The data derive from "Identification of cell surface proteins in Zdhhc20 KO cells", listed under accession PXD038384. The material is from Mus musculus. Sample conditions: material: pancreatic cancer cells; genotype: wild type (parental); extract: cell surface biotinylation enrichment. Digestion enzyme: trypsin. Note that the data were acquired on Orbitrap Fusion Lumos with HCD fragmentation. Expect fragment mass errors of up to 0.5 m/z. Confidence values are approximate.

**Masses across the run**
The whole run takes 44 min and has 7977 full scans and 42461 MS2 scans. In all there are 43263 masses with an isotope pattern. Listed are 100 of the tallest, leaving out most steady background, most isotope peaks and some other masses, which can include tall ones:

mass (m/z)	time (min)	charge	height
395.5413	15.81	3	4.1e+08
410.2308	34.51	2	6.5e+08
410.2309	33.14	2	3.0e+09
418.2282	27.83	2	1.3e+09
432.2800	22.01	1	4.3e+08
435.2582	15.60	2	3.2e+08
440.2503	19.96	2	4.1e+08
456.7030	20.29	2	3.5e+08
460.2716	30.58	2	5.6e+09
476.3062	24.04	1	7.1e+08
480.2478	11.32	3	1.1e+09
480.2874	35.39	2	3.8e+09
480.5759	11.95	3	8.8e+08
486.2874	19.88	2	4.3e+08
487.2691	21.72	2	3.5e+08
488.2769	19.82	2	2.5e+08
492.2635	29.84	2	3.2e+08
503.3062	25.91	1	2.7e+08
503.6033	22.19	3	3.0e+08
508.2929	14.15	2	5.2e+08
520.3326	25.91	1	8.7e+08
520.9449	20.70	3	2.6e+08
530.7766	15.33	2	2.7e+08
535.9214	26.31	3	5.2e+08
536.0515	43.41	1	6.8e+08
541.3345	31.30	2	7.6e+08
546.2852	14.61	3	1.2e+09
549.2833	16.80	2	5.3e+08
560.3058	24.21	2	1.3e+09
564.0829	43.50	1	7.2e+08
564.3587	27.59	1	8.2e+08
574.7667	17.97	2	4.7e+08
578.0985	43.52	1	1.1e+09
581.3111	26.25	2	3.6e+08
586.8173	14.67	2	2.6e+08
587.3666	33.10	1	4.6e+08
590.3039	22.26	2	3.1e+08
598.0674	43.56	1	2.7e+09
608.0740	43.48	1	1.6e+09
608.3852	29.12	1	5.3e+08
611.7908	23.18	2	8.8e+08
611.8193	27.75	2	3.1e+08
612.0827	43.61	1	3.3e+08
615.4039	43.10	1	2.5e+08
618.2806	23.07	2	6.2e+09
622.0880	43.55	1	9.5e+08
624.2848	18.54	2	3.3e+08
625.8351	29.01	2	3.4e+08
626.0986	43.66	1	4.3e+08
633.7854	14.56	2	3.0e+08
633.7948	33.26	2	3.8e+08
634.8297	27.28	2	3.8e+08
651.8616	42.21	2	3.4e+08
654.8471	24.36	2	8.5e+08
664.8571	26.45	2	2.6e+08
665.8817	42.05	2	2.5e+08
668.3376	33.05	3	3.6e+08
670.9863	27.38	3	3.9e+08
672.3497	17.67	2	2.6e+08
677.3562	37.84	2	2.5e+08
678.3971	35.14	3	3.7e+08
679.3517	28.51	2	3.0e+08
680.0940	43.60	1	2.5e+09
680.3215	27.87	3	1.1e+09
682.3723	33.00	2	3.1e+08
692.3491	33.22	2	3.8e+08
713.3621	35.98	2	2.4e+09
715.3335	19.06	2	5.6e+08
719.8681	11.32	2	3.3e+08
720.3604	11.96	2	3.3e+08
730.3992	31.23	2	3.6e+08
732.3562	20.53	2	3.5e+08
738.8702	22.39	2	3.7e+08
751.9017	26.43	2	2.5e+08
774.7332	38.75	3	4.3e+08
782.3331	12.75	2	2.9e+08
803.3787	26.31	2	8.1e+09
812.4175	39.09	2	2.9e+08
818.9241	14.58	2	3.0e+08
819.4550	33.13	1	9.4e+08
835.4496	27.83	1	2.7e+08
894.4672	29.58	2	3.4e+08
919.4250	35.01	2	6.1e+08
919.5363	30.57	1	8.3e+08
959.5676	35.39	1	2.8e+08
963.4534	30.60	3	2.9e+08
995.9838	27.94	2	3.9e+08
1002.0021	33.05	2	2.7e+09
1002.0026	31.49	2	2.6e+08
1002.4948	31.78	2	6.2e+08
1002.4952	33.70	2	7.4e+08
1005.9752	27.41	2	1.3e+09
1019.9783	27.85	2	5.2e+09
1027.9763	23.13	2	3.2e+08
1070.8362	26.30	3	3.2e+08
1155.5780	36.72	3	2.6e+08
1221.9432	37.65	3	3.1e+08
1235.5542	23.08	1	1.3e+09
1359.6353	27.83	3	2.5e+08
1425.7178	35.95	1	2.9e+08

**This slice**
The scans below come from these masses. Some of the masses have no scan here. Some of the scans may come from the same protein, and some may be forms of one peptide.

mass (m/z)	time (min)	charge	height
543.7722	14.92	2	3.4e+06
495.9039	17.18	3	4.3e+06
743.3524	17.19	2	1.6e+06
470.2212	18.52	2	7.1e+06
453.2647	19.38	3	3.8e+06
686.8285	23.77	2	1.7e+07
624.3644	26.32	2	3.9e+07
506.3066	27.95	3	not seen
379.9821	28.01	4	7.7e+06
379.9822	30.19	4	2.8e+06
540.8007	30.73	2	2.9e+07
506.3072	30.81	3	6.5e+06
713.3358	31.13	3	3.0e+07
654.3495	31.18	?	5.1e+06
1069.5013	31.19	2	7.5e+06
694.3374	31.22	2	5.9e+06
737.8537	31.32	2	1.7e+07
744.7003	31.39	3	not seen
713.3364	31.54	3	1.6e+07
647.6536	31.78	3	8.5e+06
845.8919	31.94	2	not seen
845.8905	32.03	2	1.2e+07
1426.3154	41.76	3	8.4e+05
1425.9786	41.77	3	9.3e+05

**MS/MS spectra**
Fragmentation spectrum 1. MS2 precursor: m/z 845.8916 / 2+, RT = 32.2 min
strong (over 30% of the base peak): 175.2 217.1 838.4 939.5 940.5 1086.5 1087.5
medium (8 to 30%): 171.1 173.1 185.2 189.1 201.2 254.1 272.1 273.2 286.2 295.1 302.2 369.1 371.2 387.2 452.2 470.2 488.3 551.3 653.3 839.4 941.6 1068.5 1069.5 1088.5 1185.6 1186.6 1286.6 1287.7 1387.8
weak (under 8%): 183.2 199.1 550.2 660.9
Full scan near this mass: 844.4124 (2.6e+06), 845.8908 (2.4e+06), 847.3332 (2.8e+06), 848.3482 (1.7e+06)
What it could be:
1. SESTTVFTGQCFIDR - 0.99
Fragment annotation: 175.2 (y1), 189.1 (a2), 199.1 (b2-18), 217.1 (b2), 272.1 (y2-18), 286.2 (b3-18), 387.2 (b4-18), 470.2 (y8^2), 488.3 (b5-18), 550.2 (y4), 653.3 (y5), 838.4 (y7), 839.4 (y7 isotope), 939.5 (y8), 940.5 (y8 isotope), 1068.5 (y9-18), 1069.5 (y9-17), 1086.5 (y9), 1087.5 (y9 isotope), 1185.6 (y10), 1286.6 (y11), 1287.7 (y11 isotope), 1387.8 (y12)

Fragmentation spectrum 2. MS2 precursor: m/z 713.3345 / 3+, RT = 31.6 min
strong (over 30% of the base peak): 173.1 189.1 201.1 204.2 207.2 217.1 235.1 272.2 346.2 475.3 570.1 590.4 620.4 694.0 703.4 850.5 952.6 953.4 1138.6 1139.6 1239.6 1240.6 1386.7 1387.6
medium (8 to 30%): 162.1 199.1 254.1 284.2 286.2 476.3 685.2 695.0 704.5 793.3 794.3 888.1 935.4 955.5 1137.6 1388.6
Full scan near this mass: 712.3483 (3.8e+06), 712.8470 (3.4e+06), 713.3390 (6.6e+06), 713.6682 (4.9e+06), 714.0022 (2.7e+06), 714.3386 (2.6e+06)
What it could be:
1. FSESTTVFTGQCFIDRN(deam)GK - 0.99
Fragment annotation: 204.2 (y2), 207.2 (a2), 217.1 (b2-18), 235.1 (b2), 346.2 (b3-18), 475.3 (y4), 570.1 (y10^2), 590.4 (y5), 620.4 (y11^2), 685.2 (y12-18^2 or y12-17^2), 694.0 (y12^2), 703.4 (y6), 794.3 (y14^2), 850.5 (y7), 888.1 (y16^2), 935.4 (y8-18), 952.6 (y17^2), 953.4 (y8), 1138.6 (y10), 1139.6 (y10 isotope), 1239.6 (y11), 1240.6 (y11 isotope), 1386.7 (y12), 1387.6 (y12 isotope)

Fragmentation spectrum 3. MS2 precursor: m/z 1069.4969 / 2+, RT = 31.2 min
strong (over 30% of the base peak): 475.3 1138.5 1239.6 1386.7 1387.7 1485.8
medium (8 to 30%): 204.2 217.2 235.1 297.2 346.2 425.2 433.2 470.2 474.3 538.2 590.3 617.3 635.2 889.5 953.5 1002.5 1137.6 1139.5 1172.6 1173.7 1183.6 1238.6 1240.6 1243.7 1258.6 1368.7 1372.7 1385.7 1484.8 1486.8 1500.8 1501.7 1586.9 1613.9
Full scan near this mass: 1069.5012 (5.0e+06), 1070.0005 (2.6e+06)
The same neutral mass as scan 2, in a different charge state and at about the same time. The peaks in common include that scan's b2, y2, y4, y5, y8, y10, y11 and y12.
What it could be:
1. FSESTTVFTGQCFIDRN(deam)GK - 0.65
2. FSESTTVFTGQCFIDR(cit)NGK - 0.30
Fragment annotation, assuming the first: 204.2 (y2), 217.2 (b2-18), 235.1 (b2), 346.2 (b3-18), 433.2 (b4-18), 475.3 (y4), 590.3 (y5), 635.2 (b6-18), 953.5 (y8), 1138.5 (y10), 1139.5 (y10 isotope), 1239.6 (y11), 1240.6 (y11 isotope), 1368.7 (y12-18), 1386.7 (y12), 1387.7 (y12 isotope), 1485.8 (y13), 1486.8 (y13 isotope), 1586.9 (y14)

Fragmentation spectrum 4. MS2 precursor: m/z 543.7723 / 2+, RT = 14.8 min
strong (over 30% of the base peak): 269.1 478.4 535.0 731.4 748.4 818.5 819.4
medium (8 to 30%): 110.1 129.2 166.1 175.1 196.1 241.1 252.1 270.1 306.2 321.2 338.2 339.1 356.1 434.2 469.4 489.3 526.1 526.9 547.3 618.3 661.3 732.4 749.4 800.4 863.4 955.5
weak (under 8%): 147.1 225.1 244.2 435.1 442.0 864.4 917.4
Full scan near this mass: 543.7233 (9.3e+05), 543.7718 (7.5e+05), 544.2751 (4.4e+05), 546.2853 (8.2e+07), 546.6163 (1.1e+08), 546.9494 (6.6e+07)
What it could be:
1. MHSIESGLGR - 0.99
Fragment annotation: 110.1 (immonium H), 175.1 (y1), 241.1 (a2), 252.1 (b2-17), 269.1 (b2), 338.2 (b3-18), 356.1 (b3), 469.4 (b4 or y9-18^2), 478.4 (y9^2), 489.3 (y5), 535.0 (parent-18^2), 618.3 (y6), 731.4 (y7), 732.4 (y7 isotope), 800.4 (y8-18), 818.5 (y8), 819.4 (y8 isotope), 955.5 (y9)

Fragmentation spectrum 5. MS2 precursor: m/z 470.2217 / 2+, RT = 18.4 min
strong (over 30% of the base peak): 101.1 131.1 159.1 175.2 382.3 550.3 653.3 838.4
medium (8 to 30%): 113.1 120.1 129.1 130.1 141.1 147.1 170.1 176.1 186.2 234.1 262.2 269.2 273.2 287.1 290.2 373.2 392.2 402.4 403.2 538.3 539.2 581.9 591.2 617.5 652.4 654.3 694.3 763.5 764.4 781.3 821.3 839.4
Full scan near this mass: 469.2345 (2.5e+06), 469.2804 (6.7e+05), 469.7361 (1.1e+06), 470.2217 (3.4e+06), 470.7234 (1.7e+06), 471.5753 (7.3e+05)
Relative to scan 1, this peptide measures about 751.34 Da lighter. Shared peaks include that scan's y1, y4, y5 and y7.
What it could be:
1. TGQCFIDR - 0.99
Fragment annotation: 120.1 (immonium F), 131.1 (a2), 141.1 (b2-18), 159.1 (b2), 175.2 (y1), 269.2 (b3-18), 273.2 (y2-17), 287.1 (b3), 290.2 (y2), 373.2 (b4-17), 382.3 (y6-18^2), 403.2 (y3), 550.3 (y4), 653.3 (y5), 654.3 (y5 isotope), 764.4 (y6-17), 781.3 (y6), 838.4 (y7), 839.4 (y7 isotope)

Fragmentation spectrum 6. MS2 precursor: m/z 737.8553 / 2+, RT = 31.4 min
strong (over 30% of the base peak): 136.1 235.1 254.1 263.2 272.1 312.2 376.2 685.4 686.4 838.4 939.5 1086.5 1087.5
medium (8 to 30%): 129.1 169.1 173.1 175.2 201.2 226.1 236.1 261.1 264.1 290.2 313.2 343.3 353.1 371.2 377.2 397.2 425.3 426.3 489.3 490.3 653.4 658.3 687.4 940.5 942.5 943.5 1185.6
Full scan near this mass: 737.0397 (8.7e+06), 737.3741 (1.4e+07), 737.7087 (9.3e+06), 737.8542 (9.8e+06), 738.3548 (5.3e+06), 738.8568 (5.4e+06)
Relative to scan 1, the neutral mass is about 216.07 Da lighter. The peaks in common include scan 1's y1, y5, y7, y8, y9 and y10.
What it could be:
1. STTVFTGQCFIDR - 0.99
Fragment annotation: 175.2 (y1), 272.1 (b3-18), 290.2 (y2 or b3), 371.2 (b4-18), 653.4 (y5), 838.4 (y7), 939.5 (y8), 940.5 (y8 isotope), 1086.5 (y9), 1087.5 (y9 isotope), 1185.6 (y10)

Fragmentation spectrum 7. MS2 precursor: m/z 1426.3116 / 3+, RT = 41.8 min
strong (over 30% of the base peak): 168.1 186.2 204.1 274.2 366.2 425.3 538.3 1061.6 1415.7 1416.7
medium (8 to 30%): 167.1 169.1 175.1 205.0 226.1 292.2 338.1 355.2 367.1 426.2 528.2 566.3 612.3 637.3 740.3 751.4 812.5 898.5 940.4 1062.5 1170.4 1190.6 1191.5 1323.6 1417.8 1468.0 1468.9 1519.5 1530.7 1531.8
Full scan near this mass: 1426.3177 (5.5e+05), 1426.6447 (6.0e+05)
What it could be:
1. SLSSPGSPVQTQTAPAGPCGEQAEDDYADPQEYFNVLSYR at M+2 - 0.85
Fragment annotation: 175.1 (y1), 338.1 (y2), 425.3 (y3), 426.2 (y3 isotope), 538.3 (y4), 637.3 (y5), 751.4 (y6), 812.5 (b9), 898.5 (y7), 940.4 (b10 or y15^2), 1061.6 (y8), 1062.5 (y8 isotope), 1190.6 (y9), 1323.6 (b14-18), 1415.7 (y11), 1416.7 (y11 isotope), 1468.0 (y26^2), 1530.7 (y12), 1531.8 (y12 isotope)

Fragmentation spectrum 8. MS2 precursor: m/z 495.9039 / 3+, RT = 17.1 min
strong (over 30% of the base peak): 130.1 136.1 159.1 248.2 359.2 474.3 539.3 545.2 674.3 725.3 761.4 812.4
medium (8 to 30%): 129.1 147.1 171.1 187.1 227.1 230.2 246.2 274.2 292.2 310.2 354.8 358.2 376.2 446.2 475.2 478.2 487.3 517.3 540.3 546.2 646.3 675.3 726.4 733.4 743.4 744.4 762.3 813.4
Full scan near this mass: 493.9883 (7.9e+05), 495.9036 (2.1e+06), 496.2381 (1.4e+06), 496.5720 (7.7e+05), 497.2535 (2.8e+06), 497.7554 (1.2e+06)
What it could be:
1. SRTEAESWYQTK - 0.99
Fragment annotation: 129.1 (y1-18), 130.1 (y1-17), 136.1 (immonium Y), 147.1 (y1), 159.1 (immonium W), 227.1 (b2-17), 230.2 (y2-18), 248.2 (y2), 358.2 (y3-18), 359.2 (y3-17), 376.2 (y3), 446.2 (a4), 474.3 (b4 or b8^2), 517.3 (a5), 539.3 (y4), 540.3 (y4 isotope), 545.2 (b5), 546.2 (b5 isotope), 674.3 (b6), 675.3 (b6 isotope), 725.3 (y5), 726.4 (y5 isotope), 743.4 (b7-18), 744.4 (b7-18 isotope), 761.4 (b7), 762.3 (b7 isotope), 812.4 (y6), 813.4 (y6 isotope)

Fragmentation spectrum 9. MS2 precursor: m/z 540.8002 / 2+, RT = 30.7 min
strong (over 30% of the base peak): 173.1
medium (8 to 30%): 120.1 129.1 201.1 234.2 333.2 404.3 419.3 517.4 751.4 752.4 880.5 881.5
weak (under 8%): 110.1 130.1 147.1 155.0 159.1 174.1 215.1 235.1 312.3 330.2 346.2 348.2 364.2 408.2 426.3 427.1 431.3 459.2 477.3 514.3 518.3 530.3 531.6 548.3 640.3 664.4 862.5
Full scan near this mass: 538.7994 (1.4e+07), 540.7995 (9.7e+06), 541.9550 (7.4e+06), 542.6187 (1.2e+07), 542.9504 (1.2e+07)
What it could be:
1. SLESFIAVSK - 0.99
Fragment annotation: 120.1 (immonium F), 129.1 (y1-18), 147.1 (y1), 173.1 (a2), 201.1 (b2), 234.2 (y2), 330.2 (b3), 333.2 (y3), 404.3 (y4), 517.4 (y5), 664.4 (y6), 751.4 (y7), 752.4 (y7 isotope), 862.5 (y8-18), 880.5 (y8), 881.5 (y8 isotope)

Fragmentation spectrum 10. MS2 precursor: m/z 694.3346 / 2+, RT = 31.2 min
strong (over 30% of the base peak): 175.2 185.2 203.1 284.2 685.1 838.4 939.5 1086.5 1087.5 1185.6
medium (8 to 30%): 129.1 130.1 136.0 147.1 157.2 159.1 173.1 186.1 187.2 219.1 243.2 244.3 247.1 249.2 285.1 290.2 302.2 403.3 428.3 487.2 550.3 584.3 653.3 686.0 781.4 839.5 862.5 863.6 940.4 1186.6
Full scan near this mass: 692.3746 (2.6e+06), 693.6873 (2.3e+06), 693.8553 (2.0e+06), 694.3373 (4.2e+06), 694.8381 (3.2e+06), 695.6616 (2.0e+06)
Against scan 6, the neutral mass is about 87.04 Da lighter. Recurring here: that scan's y1, y5, y7, y8, y9 and y10.
What it could be:
1. TTVFTGQCFIDR - 0.99
Fragment annotation: 157.2 (y1-18), 175.2 (y1), 185.2 (b2-18), 203.1 (b2), 284.2 (b3-18), 290.2 (y2), 302.2 (b3), 403.3 (y3), 550.3 (y4 or b5), 584.3 (y10-18^2), 653.3 (y5), 685.1 (parent-18^2), 781.4 (y6), 838.4 (y7), 839.5 (y7 isotope), 939.5 (y8), 940.4 (y8 isotope), 1086.5 (y9), 1087.5 (y9 isotope), 1185.6 (y10), 1186.6 (y10 isotope)

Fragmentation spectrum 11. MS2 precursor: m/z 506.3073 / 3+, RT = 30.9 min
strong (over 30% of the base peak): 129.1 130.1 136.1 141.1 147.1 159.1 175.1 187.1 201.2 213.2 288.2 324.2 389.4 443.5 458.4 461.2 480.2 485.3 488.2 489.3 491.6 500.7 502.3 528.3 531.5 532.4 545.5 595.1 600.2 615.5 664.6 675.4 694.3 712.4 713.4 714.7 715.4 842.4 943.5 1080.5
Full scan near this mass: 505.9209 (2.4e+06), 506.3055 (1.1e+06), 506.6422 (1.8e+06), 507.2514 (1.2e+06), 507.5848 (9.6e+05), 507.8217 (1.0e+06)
What it could be:
1. ATRVGINIFTRLR - 0.99
Fragment annotation: 175.1 (y1), 288.2 (y2), 485.3 (b5), 545.5 (y4 or y9^2), 595.1 (y10^2), 615.5 (b11^2), 712.4 (b7), 713.4 (b7 isotope)

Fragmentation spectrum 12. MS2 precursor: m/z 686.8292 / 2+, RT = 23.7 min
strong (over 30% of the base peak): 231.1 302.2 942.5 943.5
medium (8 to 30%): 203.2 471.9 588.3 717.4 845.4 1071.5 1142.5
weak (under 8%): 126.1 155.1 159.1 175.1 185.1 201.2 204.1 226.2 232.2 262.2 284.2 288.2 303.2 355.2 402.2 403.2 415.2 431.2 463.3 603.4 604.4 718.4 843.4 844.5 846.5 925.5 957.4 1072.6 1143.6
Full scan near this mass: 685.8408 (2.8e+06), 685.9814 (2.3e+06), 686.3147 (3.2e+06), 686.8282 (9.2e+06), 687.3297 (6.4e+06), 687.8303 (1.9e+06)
What it could be:
1. TEAEPQEWNLR - 0.99
Fragment annotation: 159.1 (immonium W), 175.1 (y1), 203.2 (a2), 231.1 (b2), 284.2 (b3-18), 288.2 (y2), 302.2 (b3), 402.2 (y3), 431.2 (b4), 471.9 (y7^2), 588.3 (y4), 717.4 (y5), 718.4 (y5 isotope), 845.4 (y6), 846.5 (y6 isotope), 925.5 (y7-17), 942.5 (y7), 943.5 (y7 isotope), 1071.5 (y8), 1072.6 (y8 isotope), 1142.5 (y9), 1143.6 (y9 isotope)

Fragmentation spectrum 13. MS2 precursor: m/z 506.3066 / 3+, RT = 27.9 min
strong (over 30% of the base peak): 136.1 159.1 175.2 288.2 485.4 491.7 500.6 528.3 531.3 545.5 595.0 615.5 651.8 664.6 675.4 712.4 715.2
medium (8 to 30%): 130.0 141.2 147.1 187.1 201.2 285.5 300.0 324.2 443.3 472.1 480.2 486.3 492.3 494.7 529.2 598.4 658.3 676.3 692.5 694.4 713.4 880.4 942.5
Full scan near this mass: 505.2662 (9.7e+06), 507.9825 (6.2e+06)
Same precursor as scan 11, but 3 min earlier. The peaks in common include that scan's b5, b7, b11^2, y1, y2 and y10^2.
What it could be:
1. ATRVGINIFTRLR - 0.99
Fragment annotation: 175.2 (y1), 288.2 (y2), 300.0 (b6^2), 485.4 (b5), 500.6 (parent-18^3), 528.3 (b10-18^2 or y4-17), 545.5 (y9^2 or y4), 595.0 (y10^2), 598.4 (b6), 615.5 (b11^2), 675.4 (y5-17), 676.3 (y5-17 isotope), 692.5 (y5), 694.4 (b7-18), 712.4 (b7), 713.4 (b7 isotope)

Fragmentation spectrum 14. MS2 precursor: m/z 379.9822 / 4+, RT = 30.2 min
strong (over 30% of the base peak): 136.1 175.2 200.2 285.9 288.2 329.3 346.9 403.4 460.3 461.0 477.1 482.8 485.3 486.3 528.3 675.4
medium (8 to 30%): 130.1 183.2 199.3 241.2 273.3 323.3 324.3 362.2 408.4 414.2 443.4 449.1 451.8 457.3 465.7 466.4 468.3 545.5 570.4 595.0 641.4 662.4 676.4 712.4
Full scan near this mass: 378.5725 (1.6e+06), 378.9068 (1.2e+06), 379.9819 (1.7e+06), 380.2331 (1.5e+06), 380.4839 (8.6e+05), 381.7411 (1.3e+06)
The same neutral mass as scan 11, in a different charge state. Recurring here: scan 11's b5, b7, y1, y2 and y10^2.
What it could be:
1. ATRVGINIFTRLR - 0.99
Fragment annotation: 175.2 (y1), 273.3 (y4^2), 288.2 (y2), 329.3 (b3), 346.9 (y5^2), 403.4 (y6^2), 449.1 (y11^3), 457.3 (a5), 460.3 (y7^2), 468.3 (b5-17), 482.8 (y12^3), 485.3 (b5), 486.3 (b5 isotope), 528.3 (b10-18^2 or y4-17), 545.5 (y4 or y9^2), 595.0 (y10^2), 712.4 (b7)

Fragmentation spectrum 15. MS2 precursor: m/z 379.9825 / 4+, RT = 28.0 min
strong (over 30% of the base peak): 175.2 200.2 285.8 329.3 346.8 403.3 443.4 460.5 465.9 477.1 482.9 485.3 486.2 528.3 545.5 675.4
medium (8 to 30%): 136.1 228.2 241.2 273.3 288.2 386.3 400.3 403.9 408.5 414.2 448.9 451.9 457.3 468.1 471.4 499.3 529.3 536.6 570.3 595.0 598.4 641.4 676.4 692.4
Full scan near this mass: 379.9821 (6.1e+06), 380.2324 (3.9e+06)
The same neutral mass as scan 11, in a different charge state, but 3 min earlier. Shared peaks include that scan's b5, y1, y2 and y10^2.
What it could be:
1. ATRVGINIFTRLR - 0.99
Fragment annotation: 175.2 (y1), 273.3 (y4^2), 288.2 (y2), 329.3 (b3), 346.8 (y5^2), 400.3 (a4), 403.3 (y6^2), 457.3 (a5), 460.5 (y7^2), 482.9 (y12^3), 485.3 (b5), 486.2 (b5 isotope), 545.5 (y4 or y9^2), 595.0 (y10^2), 598.4 (b6), 692.4 (y5)

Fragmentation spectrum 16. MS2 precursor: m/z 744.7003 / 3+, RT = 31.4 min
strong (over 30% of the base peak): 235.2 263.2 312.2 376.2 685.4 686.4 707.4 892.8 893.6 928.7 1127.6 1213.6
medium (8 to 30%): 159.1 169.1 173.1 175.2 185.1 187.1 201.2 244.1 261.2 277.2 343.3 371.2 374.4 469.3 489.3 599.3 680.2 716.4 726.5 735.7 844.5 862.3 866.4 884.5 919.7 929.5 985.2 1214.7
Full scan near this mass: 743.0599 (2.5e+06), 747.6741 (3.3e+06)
What it could be: not identified

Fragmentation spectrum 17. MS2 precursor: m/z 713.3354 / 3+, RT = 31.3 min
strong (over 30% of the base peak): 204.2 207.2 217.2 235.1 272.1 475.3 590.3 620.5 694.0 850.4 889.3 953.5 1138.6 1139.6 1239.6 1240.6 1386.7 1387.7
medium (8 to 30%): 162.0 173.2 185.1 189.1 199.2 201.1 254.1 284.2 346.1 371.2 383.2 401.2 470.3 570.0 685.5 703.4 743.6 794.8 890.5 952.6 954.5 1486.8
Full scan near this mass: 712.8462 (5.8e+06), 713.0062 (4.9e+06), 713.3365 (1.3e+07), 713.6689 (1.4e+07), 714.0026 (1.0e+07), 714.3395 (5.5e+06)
Same precursor as scan 2 and at about the same time. Recurring here: scan 2's y8, y10, y10^2, y11, y11^2, y12, y12^2 and y17^2.
What it could be:
1. FSESTTVFTGQCFIDRN(deam)GK - 0.90
Fragment annotation: 204.2 (y2), 207.2 (a2), 235.1 (b2), 346.1 (b3-18), 475.3 (y4), 570.0 (y10^2), 590.3 (y5), 620.5 (y11^2), 694.0 (y12^2), 703.4 (y6), 743.6 (y13^2), 850.4 (y7), 952.6 (y17^2), 953.5 (y8), 954.5 (y8 isotope), 1138.6 (y10), 1139.6 (y10 isotope), 1239.6 (y11), 1240.6 (y11 isotope), 1386.7 (y12), 1387.7 (y12 isotope)

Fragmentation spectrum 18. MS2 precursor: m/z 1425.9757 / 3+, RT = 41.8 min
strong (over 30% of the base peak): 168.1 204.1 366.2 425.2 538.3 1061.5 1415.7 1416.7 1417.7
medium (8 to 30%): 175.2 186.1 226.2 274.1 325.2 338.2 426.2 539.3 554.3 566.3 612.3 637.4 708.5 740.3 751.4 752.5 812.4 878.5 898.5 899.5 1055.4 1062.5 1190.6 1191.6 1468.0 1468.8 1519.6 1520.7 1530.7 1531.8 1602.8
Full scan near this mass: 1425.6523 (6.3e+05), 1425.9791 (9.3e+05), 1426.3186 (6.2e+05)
What it could be:
1. SLSSPGSPVQTQTAPAGPCGEQAEDDYADPQEYFNVLSYR at M+1 - 0.75
2. SLSSPGSPVQTQTAPAGPCGEQAEDDYADPQEYFN(deam)VLSYR - 0.05
Fragment annotation, assuming the first: 175.2 (y1), 338.2 (y2), 425.2 (y3), 538.3 (y4), 539.3 (y4 isotope), 637.4 (y5), 708.5 (y11^2), 751.4 (y6), 752.5 (y6 isotope), 812.4 (b9), 898.5 (y7), 899.5 (y7 isotope), 1061.5 (y8), 1062.5 (y8 isotope), 1190.6 (y9), 1415.7 (y11), 1416.7 (y11 isotope), 1468.0 (y26^2), 1530.7 (y12), 1531.8 (y12 isotope)

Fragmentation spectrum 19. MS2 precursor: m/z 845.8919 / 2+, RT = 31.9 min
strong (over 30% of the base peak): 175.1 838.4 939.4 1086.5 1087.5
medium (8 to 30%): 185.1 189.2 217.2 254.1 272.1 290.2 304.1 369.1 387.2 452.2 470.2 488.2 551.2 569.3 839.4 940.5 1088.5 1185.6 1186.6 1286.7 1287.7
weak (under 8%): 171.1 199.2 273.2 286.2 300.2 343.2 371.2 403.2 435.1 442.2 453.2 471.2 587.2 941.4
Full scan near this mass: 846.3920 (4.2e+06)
Same precursor as scan 1 and at about the same time. Shared peaks include scan 1's b2, y1, y7, y8, y8^2, y9, y10 and y11.
What it could be:
1. SESTTVFTGQCFIDR - 0.99
Fragment annotation: 175.1 (y1), 189.2 (a2), 199.2 (b2-18), 217.2 (b2), 272.1 (y2-18), 286.2 (b3-18), 290.2 (y2), 304.1 (b3), 387.2 (b4-18), 403.2 (y3), 470.2 (y8^2), 488.2 (b5-18), 587.2 (b6-18), 838.4 (y7), 839.4 (y7 isotope), 939.4 (y8), 940.5 (y8 isotope), 1086.5 (y9), 1087.5 (y9 isotope), 1185.6 (y10), 1186.6 (y10 isotope), 1286.7 (y11), 1287.7 (y11 isotope)

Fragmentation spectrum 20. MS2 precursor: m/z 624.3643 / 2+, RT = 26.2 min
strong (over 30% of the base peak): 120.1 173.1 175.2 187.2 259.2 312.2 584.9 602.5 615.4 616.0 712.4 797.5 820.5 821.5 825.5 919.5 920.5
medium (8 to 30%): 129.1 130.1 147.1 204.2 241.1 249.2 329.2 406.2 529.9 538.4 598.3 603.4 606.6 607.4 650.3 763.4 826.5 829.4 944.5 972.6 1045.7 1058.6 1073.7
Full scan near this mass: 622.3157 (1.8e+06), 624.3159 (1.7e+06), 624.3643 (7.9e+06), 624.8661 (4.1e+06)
Compared with scan 13, this peptide measures about 269.18 Da lighter. The peaks in common include that scan's b6, b7 and y1.
What it could be:
1. ATRVGINIFTR - 0.99
Fragment annotation: 120.1 (immonium F), 173.1 (b2), 175.2 (y1), 259.2 (y2-17), 312.2 (b3-17), 329.2 (b3), 406.2 (y3-17), 538.4 (y9^2), 598.3 (b6), 615.4 (parent-18^2), 650.3 (y5), 712.4 (b7), 763.4 (y6), 820.5 (y7), 821.5 (y7 isotope), 825.5 (b8), 826.5 (b8 isotope), 919.5 (y8), 920.5 (y8 isotope), 944.5 (a9), 972.6 (b9), 1045.7 (a10), 1058.6 (y9-17), 1073.7 (b10)

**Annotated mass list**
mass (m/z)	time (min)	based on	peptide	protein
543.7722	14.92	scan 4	MHSIESGLGR	Tigit
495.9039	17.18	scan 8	SRTEAESWYQTK	Krt5 (or a close relative), a contaminant
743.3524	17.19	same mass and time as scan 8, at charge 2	SRTEAESWYQTK	Krt5 (or a close relative), a contaminant
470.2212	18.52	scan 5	TGQCFIDR	AVD of Gallus gallus, a contaminant
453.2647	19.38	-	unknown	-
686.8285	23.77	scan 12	TEAEPQEWNLR	Tigit
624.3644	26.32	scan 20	ATRVGINIFTR	AVD of Gallus gallus, a contaminant
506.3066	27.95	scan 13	ATRVGINIFTRLR	AVD of Gallus gallus, a contaminant
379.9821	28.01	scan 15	ATRVGINIFTRLR	AVD of Gallus gallus, a contaminant
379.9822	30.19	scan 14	ATRVGINIFTRLR	AVD of Gallus gallus, a contaminant
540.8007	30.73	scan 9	SLESFIAVSK	Tigit
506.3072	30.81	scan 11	ATRVGINIFTRLR	AVD of Gallus gallus, a contaminant
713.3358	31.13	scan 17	FSESTTVFTGQCFIDRN(deam)GK	AVD of Gallus gallus, a contaminant
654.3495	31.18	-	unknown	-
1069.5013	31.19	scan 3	FSESTTVFTGQCFIDRN(deam)GK (site uncertain)	AVD of Gallus gallus, a contaminant
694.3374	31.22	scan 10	TTVFTGQCFIDR	AVD of Gallus gallus, a contaminant
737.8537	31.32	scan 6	STTVFTGQCFIDR	AVD of Gallus gallus, a contaminant
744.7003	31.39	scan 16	unknown	-
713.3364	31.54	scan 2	FSESTTVFTGQCFIDRN(deam)GK	AVD of Gallus gallus, a contaminant
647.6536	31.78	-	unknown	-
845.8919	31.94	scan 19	SESTTVFTGQCFIDR	AVD of Gallus gallus, a contaminant
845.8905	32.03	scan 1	SESTTVFTGQCFIDR	AVD of Gallus gallus, a contaminant
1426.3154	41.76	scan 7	SLSSPGSPVQTQTAPAGPCGEQAEDDYADPQEYFNVLSYR at M+2	Tigit
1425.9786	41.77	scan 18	SLSSPGSPVQTQTAPAGPCGEQAEDDYADPQEYFNVLSYR at M+1 (uncertain)	Tigit, if the peptide is right

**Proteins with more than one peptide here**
- Scans 1, 2, 3, 5, 6, 10, 11, 13, 14, 15, 17, 19 and 20: 7 peptides of Avidin (AVD, P02701, Gallus gallus), a common contaminant. These scans cover residues 96-114 and 136-148 of its 152 residues.
- Scans 4, 7, 9 and 12: 4 peptides of T-cell immunoreceptor with Ig and ITIM domains (Tigit, P86176). These scans cover residues 177-247 of its 249 residues. Scan 18 may belong here too.